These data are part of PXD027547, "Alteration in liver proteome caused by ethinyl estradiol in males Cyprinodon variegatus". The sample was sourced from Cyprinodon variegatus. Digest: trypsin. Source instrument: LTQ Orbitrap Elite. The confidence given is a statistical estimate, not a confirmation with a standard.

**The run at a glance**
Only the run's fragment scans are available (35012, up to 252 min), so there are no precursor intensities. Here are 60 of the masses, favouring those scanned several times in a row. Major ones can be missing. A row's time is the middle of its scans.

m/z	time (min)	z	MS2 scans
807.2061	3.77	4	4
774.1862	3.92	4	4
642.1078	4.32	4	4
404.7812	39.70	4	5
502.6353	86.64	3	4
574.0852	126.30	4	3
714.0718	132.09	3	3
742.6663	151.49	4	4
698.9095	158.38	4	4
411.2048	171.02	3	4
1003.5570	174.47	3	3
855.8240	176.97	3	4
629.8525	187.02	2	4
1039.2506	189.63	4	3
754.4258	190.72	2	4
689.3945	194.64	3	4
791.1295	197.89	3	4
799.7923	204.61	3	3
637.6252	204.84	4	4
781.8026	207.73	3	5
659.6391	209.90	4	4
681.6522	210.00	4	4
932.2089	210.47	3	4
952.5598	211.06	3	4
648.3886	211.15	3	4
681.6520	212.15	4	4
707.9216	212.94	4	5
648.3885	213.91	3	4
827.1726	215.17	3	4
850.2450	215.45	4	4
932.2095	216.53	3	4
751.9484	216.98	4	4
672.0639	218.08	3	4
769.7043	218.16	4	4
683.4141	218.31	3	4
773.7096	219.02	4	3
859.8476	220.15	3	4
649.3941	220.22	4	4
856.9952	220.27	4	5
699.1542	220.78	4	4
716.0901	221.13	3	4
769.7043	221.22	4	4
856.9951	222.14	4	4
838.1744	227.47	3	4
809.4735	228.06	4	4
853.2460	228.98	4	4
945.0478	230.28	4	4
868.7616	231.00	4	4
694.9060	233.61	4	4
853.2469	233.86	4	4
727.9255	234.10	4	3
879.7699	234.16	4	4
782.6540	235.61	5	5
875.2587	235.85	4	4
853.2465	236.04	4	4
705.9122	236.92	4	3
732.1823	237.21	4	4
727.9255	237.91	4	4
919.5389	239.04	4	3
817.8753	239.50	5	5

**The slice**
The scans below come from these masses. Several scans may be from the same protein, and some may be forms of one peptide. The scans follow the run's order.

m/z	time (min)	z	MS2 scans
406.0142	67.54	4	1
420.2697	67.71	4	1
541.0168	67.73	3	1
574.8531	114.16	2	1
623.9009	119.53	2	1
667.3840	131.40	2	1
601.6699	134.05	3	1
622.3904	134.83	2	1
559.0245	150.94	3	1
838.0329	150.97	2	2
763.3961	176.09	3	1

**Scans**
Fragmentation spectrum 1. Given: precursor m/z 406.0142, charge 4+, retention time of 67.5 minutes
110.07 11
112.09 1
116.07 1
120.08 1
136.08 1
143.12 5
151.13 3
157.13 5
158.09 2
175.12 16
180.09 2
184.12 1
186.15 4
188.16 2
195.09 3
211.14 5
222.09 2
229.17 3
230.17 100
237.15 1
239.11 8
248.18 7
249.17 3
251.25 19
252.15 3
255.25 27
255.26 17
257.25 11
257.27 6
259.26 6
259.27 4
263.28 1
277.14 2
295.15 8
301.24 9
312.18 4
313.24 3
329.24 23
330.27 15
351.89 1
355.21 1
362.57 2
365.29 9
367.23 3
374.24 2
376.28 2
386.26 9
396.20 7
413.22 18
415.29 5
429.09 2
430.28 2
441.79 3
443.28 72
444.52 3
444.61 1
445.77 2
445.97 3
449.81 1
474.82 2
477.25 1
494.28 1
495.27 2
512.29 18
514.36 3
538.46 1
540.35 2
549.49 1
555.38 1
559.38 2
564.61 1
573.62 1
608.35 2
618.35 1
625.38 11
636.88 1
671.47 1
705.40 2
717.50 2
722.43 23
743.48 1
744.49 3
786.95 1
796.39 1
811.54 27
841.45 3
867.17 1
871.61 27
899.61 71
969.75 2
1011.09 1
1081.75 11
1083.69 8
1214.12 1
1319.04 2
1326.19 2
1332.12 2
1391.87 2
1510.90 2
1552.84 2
Hits:
1) [TMT6plex]-VNVK[TMT6plex]PLVTHR (prob. 99%)
Fragment annotation: imm. H = 110.07 | imm. R-NH3 = 112.09 | y1-NH3 = 158.09 | y1 = 175.12 | internal PL = 211.14 | intact tag = 230.17 | internal TH = 239.11 | y2-NH3 = 295.15 | a1 = 301.24 | y2 = 312.18 | b1 = 329.24 | y3-NH3 = 396.20 | y3 = 413.22 | a2 = 415.29 | b4-NH3^2 = 441.79 | b2 = 443.28 | y4-H2O = 494.28 | y4-NH3 = 495.27 | y4 = 512.29 | a3 = 514.36 | y7^2 = 540.35 | b6^2 = 555.38 | y5-NH3 = 608.35 | y5 = 625.38 | y6-NH3 = 705.40 | y6 = 722.43 | a4 = 871.61 | b4 = 899.61

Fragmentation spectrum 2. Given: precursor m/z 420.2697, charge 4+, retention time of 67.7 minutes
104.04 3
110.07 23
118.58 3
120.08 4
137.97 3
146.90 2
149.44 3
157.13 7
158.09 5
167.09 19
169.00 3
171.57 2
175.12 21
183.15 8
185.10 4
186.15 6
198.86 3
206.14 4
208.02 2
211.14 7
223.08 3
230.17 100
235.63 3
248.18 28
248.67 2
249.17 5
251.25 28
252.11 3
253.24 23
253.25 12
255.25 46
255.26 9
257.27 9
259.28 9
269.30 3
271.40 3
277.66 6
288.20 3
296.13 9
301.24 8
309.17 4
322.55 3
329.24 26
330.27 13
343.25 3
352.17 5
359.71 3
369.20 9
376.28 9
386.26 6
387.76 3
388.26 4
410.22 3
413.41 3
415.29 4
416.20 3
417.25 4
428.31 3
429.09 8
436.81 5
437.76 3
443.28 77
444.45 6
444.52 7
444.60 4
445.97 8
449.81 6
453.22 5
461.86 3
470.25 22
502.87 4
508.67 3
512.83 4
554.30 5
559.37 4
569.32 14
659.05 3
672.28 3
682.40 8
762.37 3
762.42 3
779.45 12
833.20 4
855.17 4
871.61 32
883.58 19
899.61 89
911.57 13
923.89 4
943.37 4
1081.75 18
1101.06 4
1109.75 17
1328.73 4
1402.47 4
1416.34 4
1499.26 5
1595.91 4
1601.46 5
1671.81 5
Compared with scan 1, this peptide measures about 57.02 Da heavier. Shared peaks include scan 1's b1, b2, b4 and y1. Shifted by that mass: that scan's y2 to 369.20, y3 to 470.25, y4 to 569.32, y5 to 682.40, y6 to 779.45.
Hits:
1) [TMT6plex]-VNVK[TMT6plex]PLVTH[Carbamidomethyl]R (prob. 90%)
Fragment annotation: imm. H = 110.07 | y1-NH3 = 158.09 | y1 = 175.12 | y2^2 = 185.10 | intact tag = 230.17 | y3^2 = 235.63 | a1 = 301.24 | b1 = 329.24 | y2-NH3 = 352.17 | y2 = 369.20 | a2 = 415.29 | b2 = 443.28 | y3-NH3 = 453.22 | y3 = 470.25 | y4 = 569.32 | y5 = 682.40 | y6-NH3 = 762.42 | y6 = 779.45 | a4 = 871.61 | b4 = 899.61 | a6 = 1081.75 | b6 = 1109.75

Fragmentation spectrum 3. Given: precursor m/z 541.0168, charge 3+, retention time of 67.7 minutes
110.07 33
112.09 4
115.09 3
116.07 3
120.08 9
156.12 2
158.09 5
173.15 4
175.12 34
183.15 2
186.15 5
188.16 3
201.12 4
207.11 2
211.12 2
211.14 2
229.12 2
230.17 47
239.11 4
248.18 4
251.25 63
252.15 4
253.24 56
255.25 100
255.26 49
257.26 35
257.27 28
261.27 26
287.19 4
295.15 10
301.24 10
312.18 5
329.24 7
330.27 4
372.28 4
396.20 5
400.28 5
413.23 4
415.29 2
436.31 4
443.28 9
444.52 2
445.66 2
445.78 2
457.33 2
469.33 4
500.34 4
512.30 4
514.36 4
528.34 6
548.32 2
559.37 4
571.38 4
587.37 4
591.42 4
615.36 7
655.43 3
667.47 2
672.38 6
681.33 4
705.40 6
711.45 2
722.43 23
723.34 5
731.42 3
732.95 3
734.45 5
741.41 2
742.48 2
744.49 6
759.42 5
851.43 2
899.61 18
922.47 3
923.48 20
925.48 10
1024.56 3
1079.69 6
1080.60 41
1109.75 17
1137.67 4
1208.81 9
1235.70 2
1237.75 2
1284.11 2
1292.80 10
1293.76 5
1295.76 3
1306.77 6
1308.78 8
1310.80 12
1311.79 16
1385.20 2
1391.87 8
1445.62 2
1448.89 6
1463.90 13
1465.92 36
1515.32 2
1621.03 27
The same neutral mass as scan 1, in a different charge state and at about the same time. Recurring here: scan 1's b1, b2, b4, y1, y2, y3, y4 and y6.
Hits:
1) [TMT6plex]-VNVK[TMT6plex]PLVTHR (prob. 99%)
Fragment annotation: imm. H = 110.07 | imm. R-NH3 = 112.09 | y1-NH3 = 158.09 | y1 = 175.12 | y3^2 = 207.11 | intact tag = 230.17 | y2-NH3 = 295.15 | a1 = 301.24 | y2 = 312.18 | b1 = 329.24 | y3-NH3 = 396.20 | y3 = 413.23 | a2 = 415.29 | b2 = 443.28 | y4 = 512.30 | a3 = 514.36 | internal PLVTH = 548.32 | internal NVK[TMT6plex] = 571.38 | b8^2 = 655.43 | internal VK[TMT6plex]PL = 667.47 | y6-NH3 = 705.40 | y6 = 722.43 | b4 = 899.61 | y7 = 1079.69 | b6 = 1109.75 | b7 = 1208.81 | y9 = 1292.80 | precursor = 1621.03

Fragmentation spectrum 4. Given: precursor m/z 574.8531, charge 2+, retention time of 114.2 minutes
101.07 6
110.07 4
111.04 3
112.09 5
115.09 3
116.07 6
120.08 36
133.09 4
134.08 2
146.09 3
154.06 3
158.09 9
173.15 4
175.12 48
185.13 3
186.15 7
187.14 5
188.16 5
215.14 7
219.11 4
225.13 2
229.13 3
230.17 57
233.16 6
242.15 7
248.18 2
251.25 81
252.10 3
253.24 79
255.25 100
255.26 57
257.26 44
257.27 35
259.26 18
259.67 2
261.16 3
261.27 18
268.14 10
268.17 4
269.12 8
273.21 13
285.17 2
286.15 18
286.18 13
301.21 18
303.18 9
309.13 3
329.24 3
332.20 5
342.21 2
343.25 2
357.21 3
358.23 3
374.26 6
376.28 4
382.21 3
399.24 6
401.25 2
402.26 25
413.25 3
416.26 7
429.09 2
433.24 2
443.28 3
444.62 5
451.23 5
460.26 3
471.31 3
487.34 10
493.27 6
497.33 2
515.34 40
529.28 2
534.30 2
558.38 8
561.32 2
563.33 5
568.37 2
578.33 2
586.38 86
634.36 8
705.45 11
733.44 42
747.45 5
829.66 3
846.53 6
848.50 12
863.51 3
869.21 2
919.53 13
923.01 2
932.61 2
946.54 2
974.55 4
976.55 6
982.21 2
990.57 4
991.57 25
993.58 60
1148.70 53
Hits:
1) [TMT6plex]-ATLAFLQR (prob. 99%)
Fragment annotation: imm. Q = 101.07 | imm. R-NH3 = 112.09 | imm. F = 120.08 | y1-NH3 = 158.09 | y1 = 175.12 | intact tag = 230.17 | internal TLA-H2O = 268.17 | a1 = 273.21 | y2-H2O = 285.17 | y2-NH3 = 286.15 | internal TLA = 286.18 | b1 = 301.21 | y2 = 303.18 | internal LAF = 332.20 | a2 = 374.26 | y3-NH3 = 399.24 | b2 = 402.26 | y3 = 416.26 | internal TLAF = 433.24 | internal AFLQ = 460.26 | a3 = 487.34 | b3-H2O = 497.33 | b3 = 515.34 | a4 = 558.38 | y4 = 563.33 | b4-H2O = 568.37 | b4 = 586.38 | y5 = 634.36 | a5 = 705.45 | b5 = 733.44 | y6 = 747.45 | b6 = 846.53 | y7 = 848.50 | precursor = 1148.70

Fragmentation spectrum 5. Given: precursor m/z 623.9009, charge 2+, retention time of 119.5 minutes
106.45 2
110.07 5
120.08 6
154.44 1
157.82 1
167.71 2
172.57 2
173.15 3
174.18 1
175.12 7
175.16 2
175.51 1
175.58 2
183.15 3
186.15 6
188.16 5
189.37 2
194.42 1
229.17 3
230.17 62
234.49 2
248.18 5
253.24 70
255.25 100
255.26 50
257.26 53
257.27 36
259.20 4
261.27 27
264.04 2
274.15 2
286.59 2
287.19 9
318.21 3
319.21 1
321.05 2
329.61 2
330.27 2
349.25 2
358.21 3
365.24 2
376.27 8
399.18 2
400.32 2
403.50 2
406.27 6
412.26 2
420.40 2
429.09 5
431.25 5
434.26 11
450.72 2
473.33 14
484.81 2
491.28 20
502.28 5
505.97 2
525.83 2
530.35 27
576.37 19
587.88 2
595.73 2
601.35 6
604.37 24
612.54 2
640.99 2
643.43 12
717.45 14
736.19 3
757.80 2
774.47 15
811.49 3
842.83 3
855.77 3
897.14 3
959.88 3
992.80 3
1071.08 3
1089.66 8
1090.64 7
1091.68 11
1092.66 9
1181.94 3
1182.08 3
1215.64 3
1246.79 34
Hits:
1) [TMT6plex]-GFGILGPK[TMT6plex] (prob. 99%)
Fragment annotation: imm. F = 120.08 | intact tag = 230.17 | a1 = 259.20 | b1 = 287.19 | y1 = 376.27 | a2 = 406.27 | b2 = 434.26 | y2 = 473.33 | b3 = 491.28 | y3 = 530.35 | a4 = 576.37 | b4 = 604.37 | y4 = 643.43 | b5 = 717.45 | b6 = 774.47 | precursor = 1246.79

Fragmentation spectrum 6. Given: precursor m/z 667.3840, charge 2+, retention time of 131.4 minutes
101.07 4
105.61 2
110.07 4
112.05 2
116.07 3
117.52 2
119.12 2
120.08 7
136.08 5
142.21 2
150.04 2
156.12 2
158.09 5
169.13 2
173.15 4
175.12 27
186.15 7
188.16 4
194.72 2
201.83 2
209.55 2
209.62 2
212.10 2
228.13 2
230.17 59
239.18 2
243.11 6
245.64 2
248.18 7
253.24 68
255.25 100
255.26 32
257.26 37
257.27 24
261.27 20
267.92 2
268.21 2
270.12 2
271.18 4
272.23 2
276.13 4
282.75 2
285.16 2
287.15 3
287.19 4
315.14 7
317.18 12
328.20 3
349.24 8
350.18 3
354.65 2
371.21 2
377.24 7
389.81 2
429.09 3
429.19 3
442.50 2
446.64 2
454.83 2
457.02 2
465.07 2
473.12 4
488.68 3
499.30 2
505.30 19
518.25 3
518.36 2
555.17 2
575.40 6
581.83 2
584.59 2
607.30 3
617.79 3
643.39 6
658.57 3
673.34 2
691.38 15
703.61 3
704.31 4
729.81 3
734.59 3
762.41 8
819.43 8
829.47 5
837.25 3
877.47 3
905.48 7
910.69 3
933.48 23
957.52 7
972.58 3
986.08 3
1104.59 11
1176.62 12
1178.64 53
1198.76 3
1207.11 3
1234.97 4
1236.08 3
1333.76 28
Hits:
1) [TMT6plex]-FQWAGNIIR (prob. 99%)
Fragment annotation: imm. Q = 101.07 | imm. F = 120.08 | y1-NH3 = 158.09 | y1 = 175.12 | intact tag = 230.17 | y2-NH3 = 271.18 | a1 = 349.24 | b1 = 377.24 | b2 = 505.30 | y6 = 643.39 | b3 = 691.38 | b4 = 762.41 | b5 = 819.43 | y7 = 829.47 | a6 = 905.48 | b6 = 933.48 | y8 = 957.52 | precursor = 1333.76

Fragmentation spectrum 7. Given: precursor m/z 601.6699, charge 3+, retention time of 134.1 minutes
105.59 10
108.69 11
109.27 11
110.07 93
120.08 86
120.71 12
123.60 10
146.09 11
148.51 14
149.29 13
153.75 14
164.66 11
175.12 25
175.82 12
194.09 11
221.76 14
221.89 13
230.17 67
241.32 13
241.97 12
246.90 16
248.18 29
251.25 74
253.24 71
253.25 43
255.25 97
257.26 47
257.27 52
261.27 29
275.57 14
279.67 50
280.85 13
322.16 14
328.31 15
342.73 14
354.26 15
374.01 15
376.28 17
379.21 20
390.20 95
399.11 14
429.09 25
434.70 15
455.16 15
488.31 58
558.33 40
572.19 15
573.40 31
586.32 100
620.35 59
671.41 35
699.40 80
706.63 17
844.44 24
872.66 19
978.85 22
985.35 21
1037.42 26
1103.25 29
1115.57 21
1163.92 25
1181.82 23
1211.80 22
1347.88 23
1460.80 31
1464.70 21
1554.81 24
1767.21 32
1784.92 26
Hits:
1) [TMT6plex]-C[Carbamidomethyl]PVIIFSHGLGAFR (prob. 90%)
Fragment annotation: imm. H = 110.07 | imm. F = 120.08 | y1 = 175.12 | intact tag = 230.17 | y7^2 = 379.21 | b1 = 390.20 | a3 = 558.33 | b3 = 586.32 | y6 = 620.35 | a4 = 671.41 | b4 = 699.40 | y8 = 844.44

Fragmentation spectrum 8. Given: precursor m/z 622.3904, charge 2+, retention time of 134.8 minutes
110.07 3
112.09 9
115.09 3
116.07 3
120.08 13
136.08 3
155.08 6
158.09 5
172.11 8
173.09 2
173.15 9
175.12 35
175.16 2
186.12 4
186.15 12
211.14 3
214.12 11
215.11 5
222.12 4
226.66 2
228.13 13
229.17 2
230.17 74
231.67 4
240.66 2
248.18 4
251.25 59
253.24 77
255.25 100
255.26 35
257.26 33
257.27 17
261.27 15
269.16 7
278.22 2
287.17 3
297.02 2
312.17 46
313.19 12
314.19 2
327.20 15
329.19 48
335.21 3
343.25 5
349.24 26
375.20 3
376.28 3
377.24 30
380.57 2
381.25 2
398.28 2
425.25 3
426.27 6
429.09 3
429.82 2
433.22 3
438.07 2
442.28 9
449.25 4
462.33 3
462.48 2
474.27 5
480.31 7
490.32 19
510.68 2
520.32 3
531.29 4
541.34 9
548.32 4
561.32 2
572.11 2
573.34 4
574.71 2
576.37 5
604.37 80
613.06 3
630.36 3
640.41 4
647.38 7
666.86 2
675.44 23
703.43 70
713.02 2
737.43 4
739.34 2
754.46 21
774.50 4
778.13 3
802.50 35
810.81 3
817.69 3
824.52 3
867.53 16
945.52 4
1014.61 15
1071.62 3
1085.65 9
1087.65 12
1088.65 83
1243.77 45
Hits:
1) [TMT6plex]-FINVVIPGR (prob. 99%)
Fragment annotation: imm. R-NH3 = 112.09 | imm. F = 120.08 | y1-NH3 = 158.09 | y1 = 175.12 | y2-NH3 = 215.11 | intact tag = 230.17 | y3-NH3 = 312.17 | internal NVV = 313.19 | internal INV = 327.20 | y3 = 329.19 | a1 = 349.24 | b1 = 377.24 | y4-NH3 = 425.25 | internal INVV = 426.27 | y4 = 442.28 | a2 = 462.33 | b2 = 490.32 | y5 = 541.34 | a3 = 576.37 | b3 = 604.37 | y6 = 640.41 | a4 = 675.44 | b4 = 703.43 | y7-NH3 = 737.43 | y7 = 754.46 | b5 = 802.50 | y8 = 867.53 | precursor = 1243.77

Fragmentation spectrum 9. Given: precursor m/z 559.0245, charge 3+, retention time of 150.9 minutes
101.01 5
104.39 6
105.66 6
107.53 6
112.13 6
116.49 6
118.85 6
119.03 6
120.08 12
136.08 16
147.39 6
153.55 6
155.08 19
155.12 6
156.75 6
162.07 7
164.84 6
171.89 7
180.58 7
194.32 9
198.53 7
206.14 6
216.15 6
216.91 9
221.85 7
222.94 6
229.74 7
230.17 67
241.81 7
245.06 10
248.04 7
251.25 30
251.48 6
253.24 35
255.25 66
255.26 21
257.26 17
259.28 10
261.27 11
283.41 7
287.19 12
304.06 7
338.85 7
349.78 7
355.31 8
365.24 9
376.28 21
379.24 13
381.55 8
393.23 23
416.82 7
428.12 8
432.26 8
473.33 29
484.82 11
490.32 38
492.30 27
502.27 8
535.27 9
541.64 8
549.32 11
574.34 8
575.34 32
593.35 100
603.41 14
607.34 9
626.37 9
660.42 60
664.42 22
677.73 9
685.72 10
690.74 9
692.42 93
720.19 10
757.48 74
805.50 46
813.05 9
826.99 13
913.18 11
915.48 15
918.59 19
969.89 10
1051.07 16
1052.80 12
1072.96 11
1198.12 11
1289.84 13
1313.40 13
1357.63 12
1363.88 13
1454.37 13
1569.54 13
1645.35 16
Hits:
1) [TMT6plex]-YVTVILPGLNK[TMT6plex] (prob. 99%)
Fragment annotation: imm. Y = 136.08 | intact tag = 230.17 | a1 = 365.24 | y1 = 376.28 | y5^2 = 379.24 | b1 = 393.23 | y2 = 490.32 | b2 = 492.30 | b3-H2O = 575.34 | b3 = 593.35 | y3 = 603.41 | y4 = 660.42 | a4 = 664.42 | b4 = 692.42 | y5 = 757.48 | b5 = 805.50 | b6 = 918.59

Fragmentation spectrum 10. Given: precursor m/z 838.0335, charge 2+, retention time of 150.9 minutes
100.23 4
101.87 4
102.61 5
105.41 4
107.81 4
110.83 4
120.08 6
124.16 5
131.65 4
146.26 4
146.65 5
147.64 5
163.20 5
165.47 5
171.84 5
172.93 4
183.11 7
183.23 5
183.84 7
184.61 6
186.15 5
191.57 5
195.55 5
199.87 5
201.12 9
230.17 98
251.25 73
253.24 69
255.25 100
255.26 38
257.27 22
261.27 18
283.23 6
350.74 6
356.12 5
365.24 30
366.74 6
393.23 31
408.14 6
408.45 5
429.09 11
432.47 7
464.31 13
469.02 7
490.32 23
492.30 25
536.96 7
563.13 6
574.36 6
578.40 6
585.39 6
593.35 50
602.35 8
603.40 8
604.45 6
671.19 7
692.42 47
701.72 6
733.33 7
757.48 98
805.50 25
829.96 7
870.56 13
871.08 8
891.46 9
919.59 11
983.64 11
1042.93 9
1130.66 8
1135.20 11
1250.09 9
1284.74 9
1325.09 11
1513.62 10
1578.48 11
Same neutral mass as scan 9, in a different charge state and at about the same time. Shared peaks include that scan's b1, b2, b3, b4, b5, y2, y3 and y5.
Hits:
1) [TMT6plex]-YVTVILPGLNK[TMT6plex] (prob. 99%)
Fragment annotation: intact tag = 230.17 | a1 = 365.24 | b1 = 393.23 | a2 = 464.31 | y2 = 490.32 | b2 = 492.30 | y3-H2O = 585.39 | b3 = 593.35 | y3 = 603.40 | b4 = 692.42 | y5 = 757.48 | b5 = 805.50 | y6 = 870.56 | y7 = 983.64

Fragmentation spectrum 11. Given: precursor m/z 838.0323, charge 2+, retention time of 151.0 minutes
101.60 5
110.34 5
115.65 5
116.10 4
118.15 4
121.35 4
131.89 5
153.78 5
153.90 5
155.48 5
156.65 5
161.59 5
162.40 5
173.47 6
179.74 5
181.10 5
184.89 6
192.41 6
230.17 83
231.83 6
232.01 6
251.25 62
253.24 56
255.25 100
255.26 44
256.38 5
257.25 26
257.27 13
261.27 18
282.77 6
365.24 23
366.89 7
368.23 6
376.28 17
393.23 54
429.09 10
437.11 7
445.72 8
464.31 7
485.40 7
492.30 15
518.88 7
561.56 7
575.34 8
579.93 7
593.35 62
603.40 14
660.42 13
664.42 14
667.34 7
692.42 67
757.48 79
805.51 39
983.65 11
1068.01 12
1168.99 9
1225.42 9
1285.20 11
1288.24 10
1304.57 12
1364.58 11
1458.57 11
The same neutral mass as scan 9, at another charge and at about the same time. Recurring here: that scan's b2, b3, b4, b5, y1, y3, y4 and y5.
Hits:
1) [TMT6plex]-YVTVILPGLNK[TMT6plex] (prob. 99%)
Fragment annotation: intact tag = 230.17 | a1 = 365.24 | y1 = 376.28 | b1 = 393.23 | a2 = 464.31 | b2 = 492.30 | b3-H2O = 575.34 | b3 = 593.35 | y3 = 603.40 | y4 = 660.42 | a4 = 664.42 | b4 = 692.42 | y5 = 757.48 | b5 = 805.51 | y7 = 983.65

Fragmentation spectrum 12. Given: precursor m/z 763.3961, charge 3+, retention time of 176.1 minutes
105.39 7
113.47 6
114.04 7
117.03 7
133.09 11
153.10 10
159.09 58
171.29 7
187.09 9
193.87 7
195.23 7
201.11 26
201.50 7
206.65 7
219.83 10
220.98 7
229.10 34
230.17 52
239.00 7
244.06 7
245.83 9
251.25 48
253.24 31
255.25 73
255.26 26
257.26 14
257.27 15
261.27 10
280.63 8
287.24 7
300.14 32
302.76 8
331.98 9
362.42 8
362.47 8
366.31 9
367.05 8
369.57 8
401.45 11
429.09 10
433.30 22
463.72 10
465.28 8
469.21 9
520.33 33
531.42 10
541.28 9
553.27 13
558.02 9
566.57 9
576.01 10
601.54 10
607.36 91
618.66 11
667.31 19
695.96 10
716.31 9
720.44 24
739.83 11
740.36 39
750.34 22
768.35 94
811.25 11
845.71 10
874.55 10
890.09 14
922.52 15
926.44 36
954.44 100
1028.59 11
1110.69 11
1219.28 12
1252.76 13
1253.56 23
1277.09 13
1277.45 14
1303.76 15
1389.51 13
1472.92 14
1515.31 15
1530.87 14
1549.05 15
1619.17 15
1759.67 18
Hits:
1) [TMT6plex]-YC[Carbamidomethyl]NTWPMAIAMLSSGK[TMT6plex] (prob. 99%)
Fragment annotation: imm. W = 159.09 | intact tag = 230.17 | internal PMA = 300.14 | y2 = 433.30 | y3 = 520.33 | b2 = 553.27 | y4 = 607.36 | b3 = 667.31 | y5 = 720.44 | a4 = 740.36 | b4-H2O = 750.34 | b4 = 768.35 | y7 = 922.52 | a5 = 926.44 | b5 = 954.44 | b8 = 1253.56

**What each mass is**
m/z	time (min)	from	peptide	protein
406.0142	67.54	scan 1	[TMT6plex]-VNVK[TMT6plex]PLVTHR	Sorbitol dehydrogenase (A0A3Q2EBA6)
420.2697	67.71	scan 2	[TMT6plex]-VNVK[TMT6plex]PLVTH[Carbamidomethyl]R	Sorbitol dehydrogenase (A0A3Q2EBA6)
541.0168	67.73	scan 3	[TMT6plex]-VNVK[TMT6plex]PLVTHR	Sorbitol dehydrogenase (A0A3Q2EBA6)
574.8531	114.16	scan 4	[TMT6plex]-ATLAFLQR	Platelet-activating factor acetylhydrolase (A0A3Q2FCP2)
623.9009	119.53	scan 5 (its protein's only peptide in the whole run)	[TMT6plex]-GFGILGPK[TMT6plex]	Transmembrane protein 214 (A0A3Q2DH80) (rests on one peptide)
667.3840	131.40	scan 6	[TMT6plex]-FQWAGNIIR	Platelet-activating factor acetylhydrolase (A0A3Q2FCP2)
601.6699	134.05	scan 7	[TMT6plex]-C[Carbamidomethyl]PVIIFSHGLGAFR	Platelet-activating factor acetylhydrolase (A0A3Q2FCP2)
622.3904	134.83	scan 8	[TMT6plex]-FINVVIPGR	Si:ch211-215k15.4 (A0A3Q2DAT1)
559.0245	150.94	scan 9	[TMT6plex]-YVTVILPGLNK[TMT6plex]	Si:ch211-215k15.4 (A0A3Q2DAT1)
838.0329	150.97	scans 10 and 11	[TMT6plex]-YVTVILPGLNK[TMT6plex]	Si:ch211-215k15.4 (A0A3Q2DAT1)
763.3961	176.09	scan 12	[TMT6plex]-YC[Carbamidomethyl]NTWPMAIAMLSSGK[TMT6plex]	Sorbitol dehydrogenase (A0A3Q2EBA6)

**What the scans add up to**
- Scans 1, 2, 3 and 12: 2 peptides of Sorbitol dehydrogenase (A0A3Q2EBA6). These scans cover residues 297-322 of its 354 residues.
- Scans 4, 6 and 7: 3 peptides of Platelet-activating factor acetylhydrolase (A0A3Q2FCP2). These scans cover residues 133-146, 328-336 and 393-400 of its 435 residues.
- Scans 8, 9, 10 and 11: 2 peptides of Si:ch211-215k15.4 (A0A3Q2DAT1). These scans cover residues 145-155 and 289-297 of its 314 residues.